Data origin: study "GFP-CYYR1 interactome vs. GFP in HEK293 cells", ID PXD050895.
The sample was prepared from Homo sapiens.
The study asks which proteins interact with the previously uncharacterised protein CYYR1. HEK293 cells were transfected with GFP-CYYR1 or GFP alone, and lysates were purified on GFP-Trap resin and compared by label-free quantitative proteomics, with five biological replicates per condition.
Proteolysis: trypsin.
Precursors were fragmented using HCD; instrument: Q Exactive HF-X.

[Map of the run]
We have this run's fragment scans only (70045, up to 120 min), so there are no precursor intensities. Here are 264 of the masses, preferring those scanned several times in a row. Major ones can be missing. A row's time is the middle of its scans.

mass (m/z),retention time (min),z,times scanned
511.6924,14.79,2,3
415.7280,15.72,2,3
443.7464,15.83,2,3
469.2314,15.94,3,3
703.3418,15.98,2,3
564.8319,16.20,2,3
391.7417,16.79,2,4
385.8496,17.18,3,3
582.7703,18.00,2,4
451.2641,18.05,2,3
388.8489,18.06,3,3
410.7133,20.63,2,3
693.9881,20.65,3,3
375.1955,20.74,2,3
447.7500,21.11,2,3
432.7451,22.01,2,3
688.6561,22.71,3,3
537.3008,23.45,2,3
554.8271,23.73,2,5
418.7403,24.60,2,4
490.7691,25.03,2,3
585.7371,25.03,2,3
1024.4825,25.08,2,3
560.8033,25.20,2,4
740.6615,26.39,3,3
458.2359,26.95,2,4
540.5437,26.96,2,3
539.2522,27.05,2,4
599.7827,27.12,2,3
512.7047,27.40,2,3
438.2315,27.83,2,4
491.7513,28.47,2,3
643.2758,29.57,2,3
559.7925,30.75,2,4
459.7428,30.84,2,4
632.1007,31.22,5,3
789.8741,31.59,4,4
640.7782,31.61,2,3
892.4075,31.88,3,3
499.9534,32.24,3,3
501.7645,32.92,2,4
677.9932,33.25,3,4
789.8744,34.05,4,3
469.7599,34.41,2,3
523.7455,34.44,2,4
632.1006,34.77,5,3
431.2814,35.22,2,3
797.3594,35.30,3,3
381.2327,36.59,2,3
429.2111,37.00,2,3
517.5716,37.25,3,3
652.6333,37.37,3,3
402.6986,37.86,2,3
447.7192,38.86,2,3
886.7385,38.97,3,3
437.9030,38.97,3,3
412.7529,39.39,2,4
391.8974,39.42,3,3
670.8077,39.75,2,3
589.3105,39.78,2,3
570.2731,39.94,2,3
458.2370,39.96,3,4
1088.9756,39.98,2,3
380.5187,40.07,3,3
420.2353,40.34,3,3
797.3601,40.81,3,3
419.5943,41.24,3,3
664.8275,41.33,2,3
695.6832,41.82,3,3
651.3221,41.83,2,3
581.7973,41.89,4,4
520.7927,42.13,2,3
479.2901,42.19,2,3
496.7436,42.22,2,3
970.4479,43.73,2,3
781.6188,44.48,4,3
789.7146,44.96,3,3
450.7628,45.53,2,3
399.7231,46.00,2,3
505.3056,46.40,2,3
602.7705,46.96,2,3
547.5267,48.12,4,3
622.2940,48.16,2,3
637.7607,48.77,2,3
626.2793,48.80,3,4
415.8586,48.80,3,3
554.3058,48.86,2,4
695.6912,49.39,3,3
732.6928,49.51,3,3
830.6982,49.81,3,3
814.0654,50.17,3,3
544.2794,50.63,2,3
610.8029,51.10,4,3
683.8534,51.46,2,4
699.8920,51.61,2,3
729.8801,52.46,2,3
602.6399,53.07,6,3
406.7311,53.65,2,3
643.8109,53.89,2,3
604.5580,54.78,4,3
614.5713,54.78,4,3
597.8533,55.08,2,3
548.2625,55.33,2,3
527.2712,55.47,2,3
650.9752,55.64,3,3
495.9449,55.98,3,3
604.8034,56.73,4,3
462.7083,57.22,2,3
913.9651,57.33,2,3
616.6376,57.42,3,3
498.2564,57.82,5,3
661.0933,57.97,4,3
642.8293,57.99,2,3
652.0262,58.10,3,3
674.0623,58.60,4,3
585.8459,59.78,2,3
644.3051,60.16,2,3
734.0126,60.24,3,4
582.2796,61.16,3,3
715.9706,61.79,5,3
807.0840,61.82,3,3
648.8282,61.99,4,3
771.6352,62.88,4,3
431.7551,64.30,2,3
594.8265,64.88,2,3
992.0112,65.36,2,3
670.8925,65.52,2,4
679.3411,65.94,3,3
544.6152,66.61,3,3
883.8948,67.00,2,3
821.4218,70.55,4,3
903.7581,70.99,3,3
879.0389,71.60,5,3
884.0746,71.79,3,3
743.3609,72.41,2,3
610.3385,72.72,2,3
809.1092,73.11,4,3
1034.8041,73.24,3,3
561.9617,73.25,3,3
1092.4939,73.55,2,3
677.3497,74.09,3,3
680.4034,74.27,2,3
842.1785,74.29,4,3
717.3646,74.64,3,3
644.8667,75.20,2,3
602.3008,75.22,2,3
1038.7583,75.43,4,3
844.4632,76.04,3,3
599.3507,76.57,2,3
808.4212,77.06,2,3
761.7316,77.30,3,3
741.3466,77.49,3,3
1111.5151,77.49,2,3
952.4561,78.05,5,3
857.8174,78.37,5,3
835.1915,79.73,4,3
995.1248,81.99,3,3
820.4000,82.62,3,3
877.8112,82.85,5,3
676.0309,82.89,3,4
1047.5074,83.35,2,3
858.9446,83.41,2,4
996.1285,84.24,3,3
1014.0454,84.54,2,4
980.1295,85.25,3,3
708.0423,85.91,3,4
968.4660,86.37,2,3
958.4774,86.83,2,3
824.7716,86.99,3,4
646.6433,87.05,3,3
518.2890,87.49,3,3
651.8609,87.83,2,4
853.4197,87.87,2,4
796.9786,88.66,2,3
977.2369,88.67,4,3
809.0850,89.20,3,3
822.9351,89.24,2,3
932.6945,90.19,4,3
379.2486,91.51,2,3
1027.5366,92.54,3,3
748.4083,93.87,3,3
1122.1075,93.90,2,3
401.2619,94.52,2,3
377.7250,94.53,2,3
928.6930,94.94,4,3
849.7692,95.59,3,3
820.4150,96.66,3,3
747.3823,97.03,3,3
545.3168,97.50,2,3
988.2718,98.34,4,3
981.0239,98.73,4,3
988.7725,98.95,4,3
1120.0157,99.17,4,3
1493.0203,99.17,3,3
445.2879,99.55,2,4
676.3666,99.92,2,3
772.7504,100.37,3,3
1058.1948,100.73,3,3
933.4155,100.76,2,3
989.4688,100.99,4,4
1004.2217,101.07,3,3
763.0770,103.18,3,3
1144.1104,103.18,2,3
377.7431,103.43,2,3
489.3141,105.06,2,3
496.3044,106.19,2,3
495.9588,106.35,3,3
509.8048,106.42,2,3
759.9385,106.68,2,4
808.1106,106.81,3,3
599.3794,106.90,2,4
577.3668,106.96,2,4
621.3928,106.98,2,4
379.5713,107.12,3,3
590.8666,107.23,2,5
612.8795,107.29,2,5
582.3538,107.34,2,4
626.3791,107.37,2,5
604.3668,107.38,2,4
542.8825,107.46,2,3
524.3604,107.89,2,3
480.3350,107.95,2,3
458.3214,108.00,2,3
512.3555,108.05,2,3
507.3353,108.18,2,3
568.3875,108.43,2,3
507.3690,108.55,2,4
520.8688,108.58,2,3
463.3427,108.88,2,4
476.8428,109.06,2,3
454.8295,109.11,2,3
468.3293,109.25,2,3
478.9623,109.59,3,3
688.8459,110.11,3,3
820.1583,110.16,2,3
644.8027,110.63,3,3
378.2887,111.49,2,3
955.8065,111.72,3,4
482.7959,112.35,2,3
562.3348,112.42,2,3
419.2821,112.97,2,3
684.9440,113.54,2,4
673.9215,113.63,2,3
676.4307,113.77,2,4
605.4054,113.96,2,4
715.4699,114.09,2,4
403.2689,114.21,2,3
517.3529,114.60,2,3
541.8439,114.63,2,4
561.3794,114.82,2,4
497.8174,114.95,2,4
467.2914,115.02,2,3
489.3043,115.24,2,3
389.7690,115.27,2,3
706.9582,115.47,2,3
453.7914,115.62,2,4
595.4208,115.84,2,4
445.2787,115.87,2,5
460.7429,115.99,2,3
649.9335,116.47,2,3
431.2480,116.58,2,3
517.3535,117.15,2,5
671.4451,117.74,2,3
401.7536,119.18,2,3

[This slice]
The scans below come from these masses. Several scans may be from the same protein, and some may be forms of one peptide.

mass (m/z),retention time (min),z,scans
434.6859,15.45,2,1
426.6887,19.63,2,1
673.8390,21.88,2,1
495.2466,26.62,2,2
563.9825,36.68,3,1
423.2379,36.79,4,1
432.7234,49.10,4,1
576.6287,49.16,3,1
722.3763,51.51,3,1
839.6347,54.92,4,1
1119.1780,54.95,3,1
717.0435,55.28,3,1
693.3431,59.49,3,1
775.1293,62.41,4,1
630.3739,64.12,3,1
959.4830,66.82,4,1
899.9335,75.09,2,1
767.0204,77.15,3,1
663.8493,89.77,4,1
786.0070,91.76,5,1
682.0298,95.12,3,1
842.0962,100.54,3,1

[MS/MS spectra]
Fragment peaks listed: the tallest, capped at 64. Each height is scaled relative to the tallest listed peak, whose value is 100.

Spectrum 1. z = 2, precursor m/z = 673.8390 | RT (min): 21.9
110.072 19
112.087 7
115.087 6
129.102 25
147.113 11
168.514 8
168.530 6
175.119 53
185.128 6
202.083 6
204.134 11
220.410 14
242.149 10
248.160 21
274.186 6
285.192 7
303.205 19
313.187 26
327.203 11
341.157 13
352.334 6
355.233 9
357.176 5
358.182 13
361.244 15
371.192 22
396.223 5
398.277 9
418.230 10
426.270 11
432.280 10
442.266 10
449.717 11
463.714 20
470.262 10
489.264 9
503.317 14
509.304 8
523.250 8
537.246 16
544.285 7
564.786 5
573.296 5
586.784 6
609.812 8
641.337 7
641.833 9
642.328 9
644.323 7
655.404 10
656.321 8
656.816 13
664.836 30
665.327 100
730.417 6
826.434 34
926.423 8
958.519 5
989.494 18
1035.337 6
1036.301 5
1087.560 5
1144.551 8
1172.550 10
Matches: {"NSRYPNGHFVR": 0.99}
Protein: Exosome complex exonuclease RRP44 (DIS3, Q9Y2L1)
Ion assignments:
- y(1), 175.119
- y(2), 274.186
- y(7), 826.434
- y(8), 989.494
- y(9)^2, 573.296
- b(2), 202.083
- b(3), 358.182
- b(8), 926.423
- b(8)^2, 463.714
- b(9)^2, 537.246
- b(10), 1172.550
- b(10)^2, 586.784
- y(9)-NH3^2, 564.786
- b(3)-NH3, 341.157
- p-H2O^2, 664.836
- p-NH3^2, 665.327
- imm(H), 110.072
- imm(R-NH3), 112.087

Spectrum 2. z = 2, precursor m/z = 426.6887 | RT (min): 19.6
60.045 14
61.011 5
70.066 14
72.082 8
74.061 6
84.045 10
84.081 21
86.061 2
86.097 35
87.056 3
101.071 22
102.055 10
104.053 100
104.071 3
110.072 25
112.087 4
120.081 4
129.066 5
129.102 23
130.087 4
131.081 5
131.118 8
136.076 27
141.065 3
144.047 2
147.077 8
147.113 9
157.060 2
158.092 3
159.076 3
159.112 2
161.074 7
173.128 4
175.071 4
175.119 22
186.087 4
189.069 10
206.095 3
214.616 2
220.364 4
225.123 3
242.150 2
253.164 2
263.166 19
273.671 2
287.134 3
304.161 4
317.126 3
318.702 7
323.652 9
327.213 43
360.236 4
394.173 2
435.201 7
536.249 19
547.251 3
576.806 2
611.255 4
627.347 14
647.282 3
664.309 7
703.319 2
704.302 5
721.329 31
Matches: {"MGQTMER": 0.99}
Protein: Heterogeneous nuclear ribonucleoprotein M (HNRNPM, P52272)
Ion assignments:
- y(1), 175.119
- y(2), 304.161
- y(3), 435.201
- y(4), 536.249
- y(5), 664.309
- y(6), 721.329
- b(2), 189.069
- b(3), 317.126
- y(1)-NH3, 158.092
- y(2)-NH3, 287.134
- y(5)-NH3, 647.282
- y(5)-H2O^2, 323.652
- y(6)-H2O, 703.319
- y(6)-NH3, 704.302
- a(2), 161.074
- imm(T), 74.061
- imm(E-H2O), 84.045
- imm(Q), 101.071
- imm(E), 102.055
- imm(M), 104.053
- imm(R-NH3), 112.087

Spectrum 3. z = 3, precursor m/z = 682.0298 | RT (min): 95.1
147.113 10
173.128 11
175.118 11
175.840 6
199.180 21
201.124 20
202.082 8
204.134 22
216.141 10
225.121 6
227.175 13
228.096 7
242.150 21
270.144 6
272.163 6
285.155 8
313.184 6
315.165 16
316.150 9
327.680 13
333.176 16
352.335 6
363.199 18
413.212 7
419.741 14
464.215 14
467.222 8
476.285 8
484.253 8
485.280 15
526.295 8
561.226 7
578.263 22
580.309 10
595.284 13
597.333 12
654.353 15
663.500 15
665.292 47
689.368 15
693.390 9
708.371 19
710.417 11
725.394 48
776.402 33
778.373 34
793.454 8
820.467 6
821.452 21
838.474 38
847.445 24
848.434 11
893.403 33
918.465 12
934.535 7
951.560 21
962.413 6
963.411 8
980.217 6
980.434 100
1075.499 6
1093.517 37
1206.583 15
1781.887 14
Matches: {"LQNGLQALLISDLSNMEGK": 0.99}
Protein: Nardilysin (NRDC, O43847)
Ion assignments:
- y(1), 147.113
- y(2), 204.134
- y(3), 333.176
- y(4), 464.215
- y(5), 578.263
- y(6), 665.292
- y(7), 778.373
- y(8), 893.403
- y(9), 980.434
- y(10), 1093.517
- b(2), 242.150
- b(4), 413.212
- b(5), 526.295
- b(6), 654.353
- b(7), 725.394
- b(8), 838.474
- b(9), 951.560
- y(3)-H2O, 315.165
- y(3)-NH3, 316.150
- y(5)-NH3, 561.226
- y(9)-H2O, 962.413
- y(9)-NH3, 963.411
- y(10)-H2O, 1075.499
- y(11)-NH3^2, 595.284
- b(2)-NH3, 225.121
- b(7)-NH3, 708.371
- b(8)-H2O, 820.467
- b(8)-NH3, 821.452
- b(9)-NH3, 934.535
- int. IS-CO, 173.128
- int. LL-CO, 199.180
- int. IS, 201.124
- int. SN, 202.082
- int. LL, 227.175
- int. NGL, 285.155
- int. LQA, 313.184

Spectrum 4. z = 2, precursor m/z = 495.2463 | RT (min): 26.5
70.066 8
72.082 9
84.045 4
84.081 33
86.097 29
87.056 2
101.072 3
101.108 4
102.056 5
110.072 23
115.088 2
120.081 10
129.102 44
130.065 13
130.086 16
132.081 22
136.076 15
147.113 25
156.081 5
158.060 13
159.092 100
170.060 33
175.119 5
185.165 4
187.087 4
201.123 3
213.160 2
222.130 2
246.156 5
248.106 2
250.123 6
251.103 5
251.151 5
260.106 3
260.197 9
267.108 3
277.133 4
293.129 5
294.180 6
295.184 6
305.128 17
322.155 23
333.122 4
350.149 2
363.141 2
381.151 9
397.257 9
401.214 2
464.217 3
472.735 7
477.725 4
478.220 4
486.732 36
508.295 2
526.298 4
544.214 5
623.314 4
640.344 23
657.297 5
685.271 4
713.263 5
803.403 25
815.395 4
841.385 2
Matches: {"WYNEHLK": 0.99}
Protein: Exosome complex exonuclease RRP44 (DIS3, Q9Y2L1)
Ion assignments:
- y(1), 147.113
- y(2), 260.197
- y(3), 397.257
- y(4), 526.298
- y(5), 640.344
- y(6), 803.403
- b(2), 350.149
- y(1)-H2O, 129.102
- y(1)-NH3, 130.086
- y(5)-NH3, 623.314
- b(5)-NH3, 713.263
- a(2), 322.155
- p-NH3^2, 486.732
- int. HL, 251.151
- int. EH, 267.108
- int. NEH-H2O, 363.141
- int. NEH, 381.151
- int. YNEH, 544.214
- imm(E-H2O), 84.045
- imm(K-NH3), 84.081
- imm(L/I), 86.097
- imm(N), 87.056
- imm(K), 101.108
- imm(E), 102.056
- imm(H), 110.072
- imm(Y), 136.076
- imm(W), 159.092

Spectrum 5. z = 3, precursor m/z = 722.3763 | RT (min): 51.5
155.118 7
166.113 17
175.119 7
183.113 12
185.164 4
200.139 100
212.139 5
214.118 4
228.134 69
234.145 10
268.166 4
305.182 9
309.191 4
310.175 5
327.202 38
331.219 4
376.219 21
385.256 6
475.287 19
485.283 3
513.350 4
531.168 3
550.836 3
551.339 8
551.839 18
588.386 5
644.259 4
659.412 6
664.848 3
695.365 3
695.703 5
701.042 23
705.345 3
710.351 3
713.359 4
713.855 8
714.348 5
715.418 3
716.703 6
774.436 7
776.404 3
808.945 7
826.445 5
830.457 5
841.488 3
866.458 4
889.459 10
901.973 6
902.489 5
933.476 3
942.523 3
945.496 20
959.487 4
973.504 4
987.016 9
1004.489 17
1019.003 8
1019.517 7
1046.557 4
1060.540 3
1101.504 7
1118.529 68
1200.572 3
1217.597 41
Matches: {"KM[Oxidation]SADNQLQVIFITNDRR": 0.90}
Protein: Exosome complex exonuclease RRP44 (DIS3, Q9Y2L1)
Ion assignments:
- y(1), 175.119
- y(2), 331.219
- y(2)^2, 166.113
- y(13)^2, 808.945
- y(14)^2, 866.458
- y(15)^2, 901.973
- y(16)^2, 945.496
- y(17)^2, 1019.003
- y(17)-CH4SO^2, 987.016
- b(2)-CH4SO, 212.139
- p-CH4SO^3, 701.042
- p-NH3^3, 716.703

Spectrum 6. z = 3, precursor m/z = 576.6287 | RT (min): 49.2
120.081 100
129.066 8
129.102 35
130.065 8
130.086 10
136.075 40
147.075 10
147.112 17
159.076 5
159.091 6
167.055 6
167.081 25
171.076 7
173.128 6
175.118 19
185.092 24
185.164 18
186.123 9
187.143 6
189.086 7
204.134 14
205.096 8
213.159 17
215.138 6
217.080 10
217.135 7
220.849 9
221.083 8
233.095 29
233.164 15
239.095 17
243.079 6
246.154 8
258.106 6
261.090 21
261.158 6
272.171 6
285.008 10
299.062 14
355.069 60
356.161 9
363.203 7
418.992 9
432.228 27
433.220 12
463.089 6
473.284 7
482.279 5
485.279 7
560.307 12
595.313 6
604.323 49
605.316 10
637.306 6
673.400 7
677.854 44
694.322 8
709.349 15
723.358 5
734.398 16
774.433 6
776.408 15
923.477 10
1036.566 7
Matches: {"EMLFGSLARPGHPMGK": 0.90}
Protein: Nardilysin (NRDC, O43847)
Ion assignments:
- y(1), 147.112
- y(2), 204.134
- y(4), 432.228
- y(7), 723.358
- y(12)^2, 604.323
- y(13)^2, 677.854
- y(14)^2, 734.398
- b(2), 261.090
- y(1)-H2O, 129.102
- y(1)-NH3, 130.086
- y(2)-H2O, 186.123
- y(12)-H2O^2, 595.313
- b(2)-H2O, 243.079
- b(3)-H2O, 356.161
- a(2), 233.095
- imm(F), 120.081

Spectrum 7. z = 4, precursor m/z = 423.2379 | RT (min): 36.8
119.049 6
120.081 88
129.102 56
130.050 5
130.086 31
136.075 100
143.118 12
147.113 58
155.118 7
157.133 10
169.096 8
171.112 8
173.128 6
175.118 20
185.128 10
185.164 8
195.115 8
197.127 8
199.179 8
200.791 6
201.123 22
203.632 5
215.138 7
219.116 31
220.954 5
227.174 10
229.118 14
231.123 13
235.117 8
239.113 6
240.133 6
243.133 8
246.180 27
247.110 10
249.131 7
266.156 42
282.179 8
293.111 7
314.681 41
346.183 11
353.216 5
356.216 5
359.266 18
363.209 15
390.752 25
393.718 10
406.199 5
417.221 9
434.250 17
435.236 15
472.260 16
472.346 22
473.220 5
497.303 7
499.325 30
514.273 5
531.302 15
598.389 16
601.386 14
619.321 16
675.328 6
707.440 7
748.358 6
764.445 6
Matches: {"KHPAPPPSNYEILVK": 0.99}
Protein: Exosome complex exonuclease RRP44 (DIS3, Q9Y2L1)
Ion assignments:
- y(1), 147.113
- y(2), 246.180
- y(3), 359.266
- y(4), 472.346
- y(5), 601.386
- y(6), 764.445
- b(2), 266.156
- b(3), 363.209
- b(4), 434.250
- b(5), 531.302
- b(6)^2, 314.681
- y(1)-H2O, 129.102
- y(1)-NH3, 130.086
- b(2)-NH3, 249.131
- b(3)-NH3, 346.183
- b(4)-NH3, 417.221
- b(5)-NH3, 514.273
- int. PA, 169.096
- int. IL-CO, 199.179
- int. EI-CO, 215.138
- int. IL, 227.174
- int. HP, 235.117
- int. EI, 243.133
- int. YE, 293.111
- int. EIL, 356.216
- imm(Y), 136.075

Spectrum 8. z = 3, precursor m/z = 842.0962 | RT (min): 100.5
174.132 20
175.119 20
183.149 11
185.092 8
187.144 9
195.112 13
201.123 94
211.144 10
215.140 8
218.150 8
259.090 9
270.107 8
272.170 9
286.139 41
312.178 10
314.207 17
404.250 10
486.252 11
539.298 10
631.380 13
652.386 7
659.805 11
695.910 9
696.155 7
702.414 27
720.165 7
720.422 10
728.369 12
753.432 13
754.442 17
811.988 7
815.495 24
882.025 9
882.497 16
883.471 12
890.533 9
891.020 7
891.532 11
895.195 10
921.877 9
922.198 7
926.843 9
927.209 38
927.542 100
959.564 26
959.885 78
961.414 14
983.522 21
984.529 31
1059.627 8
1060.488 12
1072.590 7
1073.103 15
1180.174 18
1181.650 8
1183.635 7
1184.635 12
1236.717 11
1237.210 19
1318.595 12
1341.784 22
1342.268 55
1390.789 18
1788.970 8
Matches: {"ELRETNSMVEEFMLLANISVAK": 0.90}
Protein: Exosome complex exonuclease RRP44 (DIS3, Q9Y2L1)
Ion assignments:
- y(2), 218.150
- y(4), 404.250
- y(6), 631.380
- y(7), 702.414
- y(8), 815.495
- y(10), 1059.627
- b(11), 1318.595
- b(11)^2, 659.805
- y(2)-NH3, 201.123
- a(2), 215.140

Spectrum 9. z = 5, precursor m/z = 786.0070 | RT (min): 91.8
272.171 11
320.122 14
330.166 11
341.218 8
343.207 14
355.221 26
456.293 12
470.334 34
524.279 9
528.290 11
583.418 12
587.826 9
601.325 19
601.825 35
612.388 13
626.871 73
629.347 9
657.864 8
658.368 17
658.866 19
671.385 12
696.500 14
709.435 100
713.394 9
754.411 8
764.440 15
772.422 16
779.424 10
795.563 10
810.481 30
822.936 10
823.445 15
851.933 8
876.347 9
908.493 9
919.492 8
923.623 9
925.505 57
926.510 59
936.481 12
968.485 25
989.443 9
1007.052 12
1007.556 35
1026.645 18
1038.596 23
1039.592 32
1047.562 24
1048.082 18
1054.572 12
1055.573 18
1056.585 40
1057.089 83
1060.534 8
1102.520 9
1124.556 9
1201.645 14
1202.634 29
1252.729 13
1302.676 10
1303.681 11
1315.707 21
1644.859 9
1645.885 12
Matches: {"SRGIGTVTFEQSIEAVQAISM[Oxidation]FNGQLLFDRPMHVK isolated at M+3": 0.30, "SRGIGTVTFEQSIEAVQAISMFNGQLLFDRPM[Oxidation]HVK isolated at M+3": 0.25}
Positional isomers that this scan does not fully resolve.
Protein: Heterogeneous nuclear ribonucleoprotein M (HNRNPM, P52272), if the peptide is right
Ion assignments for the first candidate:
- y(16)^2, 968.485
- y(18)^2, 1060.534
- y(19)^2, 1124.556
- b(7), 671.385
- b(8), 772.422
- b(9), 919.492
- y(16)-CH4SO^2, 936.481
- b(8)-H2O, 754.411

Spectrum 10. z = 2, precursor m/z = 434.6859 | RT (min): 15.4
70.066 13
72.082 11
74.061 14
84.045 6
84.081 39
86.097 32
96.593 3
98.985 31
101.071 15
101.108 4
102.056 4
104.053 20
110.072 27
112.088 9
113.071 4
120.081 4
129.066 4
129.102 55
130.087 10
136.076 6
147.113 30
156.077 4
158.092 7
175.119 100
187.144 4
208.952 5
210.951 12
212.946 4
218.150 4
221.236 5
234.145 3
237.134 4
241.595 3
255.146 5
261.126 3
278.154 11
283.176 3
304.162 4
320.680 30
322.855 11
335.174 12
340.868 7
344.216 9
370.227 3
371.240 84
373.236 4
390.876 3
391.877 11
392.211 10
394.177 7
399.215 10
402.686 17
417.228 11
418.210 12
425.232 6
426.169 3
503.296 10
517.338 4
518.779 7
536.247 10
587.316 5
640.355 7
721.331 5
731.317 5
Against scan 2, the neutral mass is about 15.99 Da heavier. Shared peaks include scan 2's y(1), y(2), y(4) and y(6).
Matches: {"M[Oxidation]GQTMER": 0.98}
Protein: Heterogeneous nuclear ribonucleoprotein M (HNRNPM, P52272)
Ion assignments:
- y(1), 175.119
- y(2), 304.162
- y(4), 536.247
- y(6), 721.331
- y(1)-NH3, 158.092
- p-CH4SO^2, 402.686
- p-NH3^2, 426.169
- imm(T), 74.061
- imm(E-H2O), 84.045
- imm(Q), 101.071
- imm(E), 102.056
- imm(M), 104.053
- imm(R-NH3), 112.088

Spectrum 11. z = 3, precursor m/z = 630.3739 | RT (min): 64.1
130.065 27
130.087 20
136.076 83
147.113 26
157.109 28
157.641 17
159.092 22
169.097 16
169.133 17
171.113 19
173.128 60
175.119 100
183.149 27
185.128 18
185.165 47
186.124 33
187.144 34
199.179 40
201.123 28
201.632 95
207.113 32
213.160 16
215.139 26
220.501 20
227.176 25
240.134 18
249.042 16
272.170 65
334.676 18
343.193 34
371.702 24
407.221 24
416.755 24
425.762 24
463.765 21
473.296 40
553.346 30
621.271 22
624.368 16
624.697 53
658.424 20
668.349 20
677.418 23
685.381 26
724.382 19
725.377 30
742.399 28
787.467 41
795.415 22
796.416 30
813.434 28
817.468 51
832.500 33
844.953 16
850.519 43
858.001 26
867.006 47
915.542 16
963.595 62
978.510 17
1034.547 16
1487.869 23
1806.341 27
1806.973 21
Matches: {"RVPLSPLSLLAGPADARR": 0.99}
Protein: CREB-regulated transcription coactivator 2 (CRTC2, Q53ET0)
Ion assignments:
- y(1), 175.119
- y(3)^2, 201.632
- y(6), 685.381
- y(6)^2, 343.193
- y(7), 742.399
- y(7)^2, 371.702
- y(8), 813.434
- y(8)^2, 407.221
- y(9)^2, 463.765
- y(16)^2, 817.468
- y(17)^2, 867.006
- b(5), 553.346
- b(8), 850.519
- b(8)^2, 425.762
- b(9), 963.595
- b(15), 1487.869
- b(17)^2, 858.001
- y(1)-H2O, 157.109
- y(6)-NH3, 668.349
- y(6)-NH3^2, 334.676
- y(7)-H2O, 724.382
- y(7)-NH3, 725.377
- y(8)-H2O, 795.415
- y(8)-NH3, 796.416
- b(8)-H2O, 832.500
- b(8)-H2O^2, 416.755
- b(9)-H2O^2, 473.296
- p-H2O^3, 624.368
- p-NH3^3, 624.697
- int. PA, 169.097
- int. LS-CO, 173.128
- int. LA, 185.128
- int. LL-CO, 199.179
- int. LS, 201.123
- int. LL, 227.176

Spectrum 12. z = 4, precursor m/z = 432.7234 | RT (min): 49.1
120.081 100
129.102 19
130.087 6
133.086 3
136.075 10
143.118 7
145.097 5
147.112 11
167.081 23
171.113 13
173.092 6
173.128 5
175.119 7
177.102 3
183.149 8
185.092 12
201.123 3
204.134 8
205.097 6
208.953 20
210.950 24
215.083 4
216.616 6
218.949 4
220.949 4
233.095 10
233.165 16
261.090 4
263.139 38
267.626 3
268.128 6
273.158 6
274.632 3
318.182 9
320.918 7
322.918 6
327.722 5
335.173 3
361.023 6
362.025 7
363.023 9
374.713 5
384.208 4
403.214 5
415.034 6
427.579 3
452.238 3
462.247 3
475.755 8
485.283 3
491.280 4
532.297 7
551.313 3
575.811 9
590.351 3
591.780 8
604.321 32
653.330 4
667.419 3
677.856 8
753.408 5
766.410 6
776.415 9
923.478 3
The same neutral mass as scan 6, in a different charge state and at about the same time. Recurring here: that scan's b(2), y(1), y(2), y(12)^2 and y(13)^2.
Matches: {"EMLFGSLARPGHPMGK": 0.99}
Protein: Nardilysin (NRDC, O43847)
Ion assignments:
- y(1), 147.112
- y(2), 204.134
- y(3), 335.173
- y(4)^2, 216.616
- y(9)^2, 475.755
- y(10)^2, 532.297
- y(11)^2, 575.811
- y(11)^3, 384.208
- y(12)^2, 604.321
- y(12)^3, 403.214
- y(13)^2, 677.856
- y(13)^3, 452.238
- b(2), 261.090
- y(1)-H2O, 129.102
- y(1)-NH3, 130.087
- a(2), 233.095
- int. LFG, 318.182
- imm(F), 120.081

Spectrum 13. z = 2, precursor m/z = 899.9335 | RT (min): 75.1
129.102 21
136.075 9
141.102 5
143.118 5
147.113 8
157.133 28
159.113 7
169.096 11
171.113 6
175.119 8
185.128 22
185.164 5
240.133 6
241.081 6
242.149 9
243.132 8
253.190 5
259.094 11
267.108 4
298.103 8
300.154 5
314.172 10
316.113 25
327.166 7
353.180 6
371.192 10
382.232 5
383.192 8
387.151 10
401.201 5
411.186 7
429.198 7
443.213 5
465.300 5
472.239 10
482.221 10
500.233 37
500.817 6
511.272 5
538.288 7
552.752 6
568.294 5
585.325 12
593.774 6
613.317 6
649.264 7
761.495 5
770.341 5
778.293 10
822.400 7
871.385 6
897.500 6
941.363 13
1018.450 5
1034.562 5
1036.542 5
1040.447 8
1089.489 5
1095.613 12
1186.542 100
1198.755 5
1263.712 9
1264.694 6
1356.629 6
Matches: {"AIEEGIPAFTCEEYVK": 0.99}
Protein: Exosome complex exonuclease RRP44 (DIS3, Q9Y2L1)
Ion assignments:
- y(1), 147.113
- y(4), 538.288
- y(6), 770.341
- y(7), 871.385
- y(8), 1018.450
- y(9), 1089.489
- y(10), 1186.542
- y(10)^2, 593.774
- b(2), 185.128
- b(3), 314.172
- b(4), 443.213
- b(5), 500.233
- b(6), 613.317
- y(1)-H2O, 129.102
- b(5)-H2O, 482.221
- a(2), 157.133
- a(5), 472.239
- a(6), 585.325
- int. PA-CO, 141.102
- int. GI-CO, 143.118
- int. PA, 169.096
- int. GI, 171.113
- int. EE-H2O, 241.081
- int. IE, 243.132
- int. EE, 259.094
- int. EEG-H2O, 298.103
- int. EGI, 300.154
- int. EEG, 316.113
- int. IEEG, 429.198
- int. PAFTCE, 649.264
- imm(Y), 136.075

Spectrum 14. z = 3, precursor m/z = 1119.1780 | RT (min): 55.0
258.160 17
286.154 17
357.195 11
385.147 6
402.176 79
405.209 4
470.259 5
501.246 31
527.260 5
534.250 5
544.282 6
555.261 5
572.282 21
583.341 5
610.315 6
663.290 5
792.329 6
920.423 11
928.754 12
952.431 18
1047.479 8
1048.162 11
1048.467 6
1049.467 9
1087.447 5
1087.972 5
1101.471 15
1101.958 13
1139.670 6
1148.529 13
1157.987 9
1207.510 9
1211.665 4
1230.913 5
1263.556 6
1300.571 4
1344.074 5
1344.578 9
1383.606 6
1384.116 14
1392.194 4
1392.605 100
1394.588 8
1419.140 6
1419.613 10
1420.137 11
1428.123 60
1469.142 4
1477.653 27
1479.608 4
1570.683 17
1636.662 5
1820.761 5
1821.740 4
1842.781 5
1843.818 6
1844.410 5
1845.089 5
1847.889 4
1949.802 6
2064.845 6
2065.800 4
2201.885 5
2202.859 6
Matches: {"SQWVAPSSVVLHDEGQNEEDVEKEEETER": 0.99}
Protein: Exosome complex exonuclease RRP44 (DIS3, Q9Y2L1)
Ion assignments:
- y(3), 405.209
- y(4), 534.250
- y(5), 663.290
- y(6), 792.329
- y(7), 920.423
- y(8), 1049.467
- y(9), 1148.529
- y(10), 1263.556
- y(11), 1392.605
- y(15), 1820.761
- y(16), 1949.802
- y(17), 2064.845
- y(18), 2201.885
- y(18)^2, 1101.471
- y(19)^2, 1157.987
- y(20)^2, 1207.510
- y(22)^2, 1300.571
- y(23)^2, 1344.074
- y(25)^2, 1428.123
- y(26)^2, 1477.653
- y(27)^2, 1570.683
- b(3), 402.176
- b(4), 501.246
- b(5), 572.282
- y(2)-H2O, 286.154
- y(24)-H2O^2, 1383.606
- y(24)-NH3^2, 1384.116
- y(25)-H2O^2, 1419.140
- y(25)-NH3^2, 1419.613
- y(26)-NH3^2, 1469.142
- b(3)-NH3, 385.147
- b(5)-NH3, 555.261
- a(5), 544.282
- int. PSSVV, 470.259
- int. PSSVVL, 583.341
- y(23)^2+i, 1344.578

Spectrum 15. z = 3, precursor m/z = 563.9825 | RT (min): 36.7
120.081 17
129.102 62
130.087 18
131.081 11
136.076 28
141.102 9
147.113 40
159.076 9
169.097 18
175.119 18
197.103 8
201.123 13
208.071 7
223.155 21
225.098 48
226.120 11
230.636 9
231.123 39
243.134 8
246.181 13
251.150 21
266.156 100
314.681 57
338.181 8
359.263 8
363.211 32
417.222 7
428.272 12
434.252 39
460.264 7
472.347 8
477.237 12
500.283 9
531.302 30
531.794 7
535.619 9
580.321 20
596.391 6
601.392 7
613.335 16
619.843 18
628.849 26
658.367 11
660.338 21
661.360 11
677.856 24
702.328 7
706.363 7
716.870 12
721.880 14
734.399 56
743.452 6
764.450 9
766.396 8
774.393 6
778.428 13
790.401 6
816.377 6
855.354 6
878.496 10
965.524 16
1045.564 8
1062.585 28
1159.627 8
The same neutral mass as scan 7, in a different charge state and at about the same time. Recurring here: scan 7's b(5), b(6)^2, y(1), y(2), y(3), y(4), y(5) and y(6).
Matches: {"KHPAPPPSNYEILVK": 0.99}
Protein: Exosome complex exonuclease RRP44 (DIS3, Q9Y2L1)
Ion assignments:
- y(1), 147.113
- y(2), 246.181
- y(3), 359.263
- y(4), 472.347
- y(5), 601.392
- y(6), 764.450
- y(7), 878.496
- y(8), 965.524
- y(9), 1062.585
- y(9)^2, 531.794
- y(10), 1159.627
- y(10)^2, 580.321
- y(11)^2, 628.849
- b(3), 363.211
- b(4), 434.252
- b(5), 531.302
- b(5)^2, 266.156
- b(6)^2, 314.681
- y(1)-H2O, 129.102
- y(1)-NH3, 130.087
- y(9)-NH3, 1045.564
- y(11)-H2O^2, 619.843
- b(4)-NH3, 417.222
- int. PA-CO, 141.102
- int. PA, 169.097
- int. EI, 243.134
- imm(Y), 136.076

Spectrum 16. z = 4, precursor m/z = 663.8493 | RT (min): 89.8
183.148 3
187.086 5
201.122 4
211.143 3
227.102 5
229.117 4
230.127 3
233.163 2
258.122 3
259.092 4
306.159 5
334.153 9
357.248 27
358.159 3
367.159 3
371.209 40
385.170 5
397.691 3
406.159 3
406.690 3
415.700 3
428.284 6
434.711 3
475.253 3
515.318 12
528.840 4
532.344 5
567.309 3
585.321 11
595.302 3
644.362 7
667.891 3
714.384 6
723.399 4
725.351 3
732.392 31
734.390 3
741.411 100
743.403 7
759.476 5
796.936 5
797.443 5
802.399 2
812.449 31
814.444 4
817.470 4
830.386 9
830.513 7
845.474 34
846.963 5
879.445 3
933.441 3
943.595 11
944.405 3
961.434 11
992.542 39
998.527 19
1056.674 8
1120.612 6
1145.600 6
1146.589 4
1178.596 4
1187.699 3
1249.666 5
Compared with scan 8, the neutral mass is about 128.10 Da heavier. Moved by the same mass: that scan's y(4) to 532.344 (y(5) here), y(6) to 759.476 (y(7) here), y(7) to 830.513 (y(8) here), y(8) to 943.595 (y(9) here).
Matches: {"ELRETNSMVEEFMLLANISVAKK": 0.90}
Protein: Exosome complex exonuclease RRP44 (DIS3, Q9Y2L1)
Ion assignments:
- y(5), 532.344
- y(7), 759.476
- y(8), 830.513
- y(9), 943.595
- y(10), 1056.674
- y(10)^2, 528.840
- y(11), 1187.699
- y(12)^2, 667.891
- y(14)^2, 796.936
- b(7), 830.386
- b(7)^2, 415.700
- b(8), 961.434
- y(4)-NH3, 428.284
- y(5)-NH3, 515.318
- y(13)-H2O^2, 723.399
- b(5)-H2O^2, 306.159
- b(6)-H2O, 725.351
- b(8)-NH3, 944.405
- a(7), 802.399
- a(8), 933.441
- y(14)^2+i, 797.443
Probable co-eluting peptide: KEDLVFIFWAPESAPLK/3 at m/z 664.03, with y(3) 357.248, b(5) 585.321, y(6) 644.362, b(6) 732.392, y(7) 741.411, y(8) 812.449, b(7) 845.474, b(8) 992.542, y(9) 998.527, y(10) 1145.600

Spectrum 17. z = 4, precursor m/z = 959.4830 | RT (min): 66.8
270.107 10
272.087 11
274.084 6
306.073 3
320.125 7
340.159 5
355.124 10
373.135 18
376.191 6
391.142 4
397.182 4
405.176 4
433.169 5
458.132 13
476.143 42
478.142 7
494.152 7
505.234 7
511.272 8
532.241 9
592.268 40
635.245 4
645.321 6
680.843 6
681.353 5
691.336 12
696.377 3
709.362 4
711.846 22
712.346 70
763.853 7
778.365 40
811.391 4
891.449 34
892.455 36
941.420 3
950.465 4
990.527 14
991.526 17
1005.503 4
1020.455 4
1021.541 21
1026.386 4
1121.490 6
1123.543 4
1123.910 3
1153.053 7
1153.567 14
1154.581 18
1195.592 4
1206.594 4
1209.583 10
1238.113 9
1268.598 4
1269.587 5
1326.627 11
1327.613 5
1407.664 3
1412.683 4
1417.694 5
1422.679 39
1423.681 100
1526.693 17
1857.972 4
Matches: {"GDFFPPERPQQLPHGLGGIGM[Oxidation]GLGPGGQPIDANHLNK": 0.90}
Protein: Heterogeneous nuclear ribonucleoprotein M (HNRNPM, P52272)
Ion assignments:
- y(6), 696.377
- y(7), 811.391
- y(9), 1021.541
- y(9)^2, 511.272
- y(11), 1206.594
- y(13)^2, 680.843
- y(14), 1417.694
- y(14)^2, 709.362
- b(3), 320.125
- b(12), 1412.683
- b(22)^2, 1153.053
- b(23)^2, 1209.583
- b(24)^2, 1238.113
- b(28)^2, 1407.664
- b(34)^3, 1154.581
Probable co-eluting peptide: DSSTCPGDYVLSVSENSR/2 at m/z 958.42, with y(3) 376.191, b(4) 391.142, b(5) 494.152, y(4) 505.234, y(5) 592.268, y(6) 691.336, y(7) 778.365, y(8) 891.449, y(11) 1268.598, y(13) 1422.679

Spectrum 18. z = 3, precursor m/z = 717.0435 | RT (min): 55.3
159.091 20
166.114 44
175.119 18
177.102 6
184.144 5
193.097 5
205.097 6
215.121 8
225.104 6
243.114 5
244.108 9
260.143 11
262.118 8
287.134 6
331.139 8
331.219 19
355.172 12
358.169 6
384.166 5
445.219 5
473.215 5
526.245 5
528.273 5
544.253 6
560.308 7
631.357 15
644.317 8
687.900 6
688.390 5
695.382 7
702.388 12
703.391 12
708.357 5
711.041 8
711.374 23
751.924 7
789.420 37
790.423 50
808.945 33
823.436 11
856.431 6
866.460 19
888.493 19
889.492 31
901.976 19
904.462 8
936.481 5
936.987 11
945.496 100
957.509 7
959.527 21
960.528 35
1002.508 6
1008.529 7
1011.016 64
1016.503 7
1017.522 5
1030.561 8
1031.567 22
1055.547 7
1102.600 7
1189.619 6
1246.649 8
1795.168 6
Against scan 5, this peptide measures about 16.00 Da lighter. Shared peaks include that scan's y(1), y(2), y(2)^2, y(13)^2, y(14)^2, y(15)^2 and y(16)^2. Moved by the same mass, divided by the ion's charge: scan 5's y(17)^2 to 1011.016.
Matches: {"KMSADNQLQVIFITNDRR": 0.99}
Protein: Exosome complex exonuclease RRP44 (DIS3, Q9Y2L1)
Ion assignments:
- y(1), 175.119
- y(2), 331.219
- y(2)^2, 166.114
- y(10)^2, 631.357
- y(11)^2, 687.900
- y(12)^2, 751.924
- y(13)^2, 808.945
- y(14)^2, 866.460
- y(15)^2, 901.976
- y(16)^2, 945.496
- y(17)^2, 1011.016
- b(2), 260.143
- y(5)-NH3, 644.317
- y(7)-NH3, 904.462
- y(16)-H2O^2, 936.481
- y(16)-NH3^2, 936.987
- y(17)-NH3^2, 1002.508
- b(2)-NH3, 243.114
- p-H2O^3, 711.041
- p-NH3^3, 711.374
Probable co-eluting peptide: WGSAAAVSAAAAAATR/2 at m/z 716.37, with b(2) 244.108, b(3) 331.139, b(5) 473.215, b(6) 544.253, y(8) 702.388, y(9) 789.420, y(10) 888.493, y(11) 959.527, y(12) 1030.561

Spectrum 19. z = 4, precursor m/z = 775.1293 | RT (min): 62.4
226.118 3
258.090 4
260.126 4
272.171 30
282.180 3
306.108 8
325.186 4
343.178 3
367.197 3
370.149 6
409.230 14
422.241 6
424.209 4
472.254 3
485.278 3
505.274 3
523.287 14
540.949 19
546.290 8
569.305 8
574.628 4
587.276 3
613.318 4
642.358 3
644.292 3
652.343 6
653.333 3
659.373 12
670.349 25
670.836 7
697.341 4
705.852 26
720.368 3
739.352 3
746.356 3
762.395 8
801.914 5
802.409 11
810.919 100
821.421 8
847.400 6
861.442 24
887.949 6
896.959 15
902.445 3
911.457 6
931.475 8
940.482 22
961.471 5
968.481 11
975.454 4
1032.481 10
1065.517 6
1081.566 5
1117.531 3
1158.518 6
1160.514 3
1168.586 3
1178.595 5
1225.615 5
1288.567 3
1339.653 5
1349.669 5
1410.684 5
Matches: {"ANENASFLQKSIEDMTVKAEQSQQEAAK isolated at M+2": 0.50}
Protein: CAP-Gly domain-containing linker protein 1 (CLIP1, P30622), if the peptide is right
Ion assignments:
- y(5), 546.290
- b(8), 847.400
- b(9), 975.454
- b(12)^2, 652.343
- b(24)^2, 1339.653
- b(11)-NH3^2, 587.276

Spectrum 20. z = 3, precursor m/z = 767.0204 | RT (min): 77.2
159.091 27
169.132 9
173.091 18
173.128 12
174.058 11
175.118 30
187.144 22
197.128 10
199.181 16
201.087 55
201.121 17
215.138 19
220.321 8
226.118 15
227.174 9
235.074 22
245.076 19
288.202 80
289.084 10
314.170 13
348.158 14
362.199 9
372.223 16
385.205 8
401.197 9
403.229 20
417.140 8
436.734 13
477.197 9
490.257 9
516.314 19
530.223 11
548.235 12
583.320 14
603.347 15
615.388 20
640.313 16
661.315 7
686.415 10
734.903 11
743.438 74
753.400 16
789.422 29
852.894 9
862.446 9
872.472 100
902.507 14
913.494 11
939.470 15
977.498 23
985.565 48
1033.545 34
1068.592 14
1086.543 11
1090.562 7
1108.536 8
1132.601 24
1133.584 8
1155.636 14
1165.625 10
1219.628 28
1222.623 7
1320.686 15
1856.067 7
Matches: {"[Acetyl]-MDEQSQGMQGPPVPQFQPQK": 0.90}
Protein: Serine/threonine-protein kinase Nek7 (NEK7, Q8TDX7)
Ion assignments:
- y(3), 372.223
- y(7)^2, 436.734
- y(10), 1165.625
- y(10)^2, 583.320
- b(1), 174.058
- b(2), 289.084
Probable co-eluting peptide: AEISM[Oxidation]LEGAVLDIR/2 at m/z 766.90, with y(1) 175.118, b(2) 201.087, y(2) 288.202, b(3) 314.170, y(3) 403.229, y(4) 516.314, b(5) 548.235, y(6) 686.415, y(7) 743.438, y(9) 985.565, y(10) 1132.601, y(11) 1219.628

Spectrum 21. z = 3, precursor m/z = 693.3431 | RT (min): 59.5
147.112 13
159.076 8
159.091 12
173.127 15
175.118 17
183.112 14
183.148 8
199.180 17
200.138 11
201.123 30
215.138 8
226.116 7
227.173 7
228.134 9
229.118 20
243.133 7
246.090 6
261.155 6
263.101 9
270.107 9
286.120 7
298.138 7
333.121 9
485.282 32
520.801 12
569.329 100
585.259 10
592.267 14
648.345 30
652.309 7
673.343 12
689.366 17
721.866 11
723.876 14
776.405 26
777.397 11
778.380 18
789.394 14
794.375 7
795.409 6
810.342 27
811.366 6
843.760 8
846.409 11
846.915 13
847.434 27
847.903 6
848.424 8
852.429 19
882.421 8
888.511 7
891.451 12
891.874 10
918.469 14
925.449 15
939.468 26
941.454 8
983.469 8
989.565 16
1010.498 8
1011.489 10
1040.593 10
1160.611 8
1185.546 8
Matches: {"IDSANMNDDITTSLRGLNK": 0.90}
Protein: Exosome complex exonuclease RRP44 (DIS3, Q9Y2L1)
Ion assignments:
- y(1), 147.112
- y(2), 261.155
- y(8), 888.511
- y(9), 989.565
- y(13)^2, 723.876
- y(14)^2, 789.394
- y(15)^2, 846.409
- y(17)^2, 925.449
- b(2), 229.118
- b(3)-H2O, 298.138
- a(2), 201.123
- y(15)^2+i, 846.915

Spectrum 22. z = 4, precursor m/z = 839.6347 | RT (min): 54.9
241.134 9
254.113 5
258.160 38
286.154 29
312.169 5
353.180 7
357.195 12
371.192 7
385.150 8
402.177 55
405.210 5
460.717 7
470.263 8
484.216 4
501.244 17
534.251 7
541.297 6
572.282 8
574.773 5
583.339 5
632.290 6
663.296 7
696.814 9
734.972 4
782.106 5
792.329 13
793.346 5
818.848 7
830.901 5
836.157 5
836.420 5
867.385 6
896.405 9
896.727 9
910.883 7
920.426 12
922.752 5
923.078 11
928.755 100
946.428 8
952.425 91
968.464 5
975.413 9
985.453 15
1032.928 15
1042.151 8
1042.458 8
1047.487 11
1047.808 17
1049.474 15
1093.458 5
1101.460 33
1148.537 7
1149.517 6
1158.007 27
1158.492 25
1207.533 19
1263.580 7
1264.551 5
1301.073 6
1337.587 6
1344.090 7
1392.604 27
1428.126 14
The same neutral mass as scan 14, in a different charge state and at about the same time. Recurring here: that scan's y(9), y(10), y(11), y(18)^2, y(19)^2, y(20)^2, y(23)^2 and y(25)^2.
Matches: {"SQWVAPSSVVLHDEGQNEEDVEKEEETER": 0.99}
Protein: Exosome complex exonuclease RRP44 (DIS3, Q9Y2L1)
Ion assignments:
- y(3), 405.210
- y(4), 534.251
- y(5), 663.296
- y(6), 792.329
- y(7), 920.426
- y(7)^2, 460.717
- y(8), 1049.474
- y(9), 1148.537
- y(9)^2, 574.773
- y(10), 1263.580
- y(10)^2, 632.290
- y(11), 1392.604
- y(11)^2, 696.814
- y(15)^2, 910.883
- y(16)^2, 975.413
- y(17)^2, 1032.928
- y(18)^2, 1101.460
- y(19)^2, 1158.007
- y(20)^2, 1207.533
- y(22)^3, 867.385
- y(23)^2, 1344.090
- y(23)^3, 896.405
- y(24)^3, 928.755
- y(25)^2, 1428.126
- y(25)^3, 952.425
- y(26)^3, 985.453
- y(27)^3, 1047.487
- b(3), 402.177
- b(4), 501.244
- b(5), 572.282
- y(2)-H2O, 286.154
- b(3)-NH3, 385.150
- b(4)-NH3, 484.216
- int. WVA, 357.195
- int. PSSV, 371.192
- int. PSSVV, 470.263

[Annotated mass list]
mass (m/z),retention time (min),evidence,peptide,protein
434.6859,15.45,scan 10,M[Oxidation]GQTMER,HNRNPM
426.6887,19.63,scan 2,MGQTMER,HNRNPM
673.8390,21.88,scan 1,NSRYPNGHFVR,DIS3
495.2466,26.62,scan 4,WYNEHLK,DIS3
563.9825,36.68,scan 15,KHPAPPPSNYEILVK,DIS3
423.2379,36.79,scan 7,KHPAPPPSNYEILVK,DIS3
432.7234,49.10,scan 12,EMLFGSLARPGHPMGK,NRDC
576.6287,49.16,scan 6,EMLFGSLARPGHPMGK,NRDC
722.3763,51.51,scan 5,KM[Oxidation]SADNQLQVIFITNDRR,DIS3
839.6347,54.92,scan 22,SQWVAPSSVVLHDEGQNEEDVEKEEETER,DIS3
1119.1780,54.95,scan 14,SQWVAPSSVVLHDEGQNEEDVEKEEETER,DIS3
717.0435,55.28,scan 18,KMSADNQLQVIFITNDRR,DIS3
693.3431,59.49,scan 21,IDSANMNDDITTSLRGLNK,DIS3
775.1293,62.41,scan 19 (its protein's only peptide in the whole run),ANENASFLQKSIEDMTVKAEQSQQEAAK isolated at M+2 (uncertain),"CLIP1, if the peptide is right (rests on one peptide)"
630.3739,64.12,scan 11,RVPLSPLSLLAGPADARR,CRTC2
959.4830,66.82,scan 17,GDFFPPERPQQLPHGLGGIGM[Oxidation]GLGPGGQPIDANHLNK,HNRNPM
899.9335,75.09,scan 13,AIEEGIPAFTCEEYVK,DIS3
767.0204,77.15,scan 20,[Acetyl]-MDEQSQGMQGPPVPQFQPQK,NEK7
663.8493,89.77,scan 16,ELRETNSMVEEFMLLANISVAKK,DIS3
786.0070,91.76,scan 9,SRGIGTVTFEQSIEAVQAISM[Oxidation]FNGQLLFDRPMHVK isolated at M+3 (only a guess),"HNRNPM, if the peptide is right"
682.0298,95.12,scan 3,LQNGLQALLISDLSNMEGK,NRDC
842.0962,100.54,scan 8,ELRETNSMVEEFMLLANISVAK,DIS3

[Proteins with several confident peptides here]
- Scans 1, 4, 5, 7, 8, 13, 14, 15, 16, 18, 21 and 22: 9 peptides of Exosome complex exonuclease RRP44 (DIS3, Q9Y2L1). These scans cover residues 155-179, 184-199, 300-328, 408-418, 597-615, 655-677 and 690-704 of its 958 residues.
- Scans 2, 10 and 17: 2 peptides of Heterogeneous nuclear ribonucleoprotein M (HNRNPM, P52272). These scans cover residues 286-322 and 472-478 of its 730 residues. Scan 9 may belong here too.
- Scans 3, 6 and 12: 2 peptides of Nardilysin (NRDC, O43847). These scans cover residues 118-136 and 327-342 of its 1151 residues.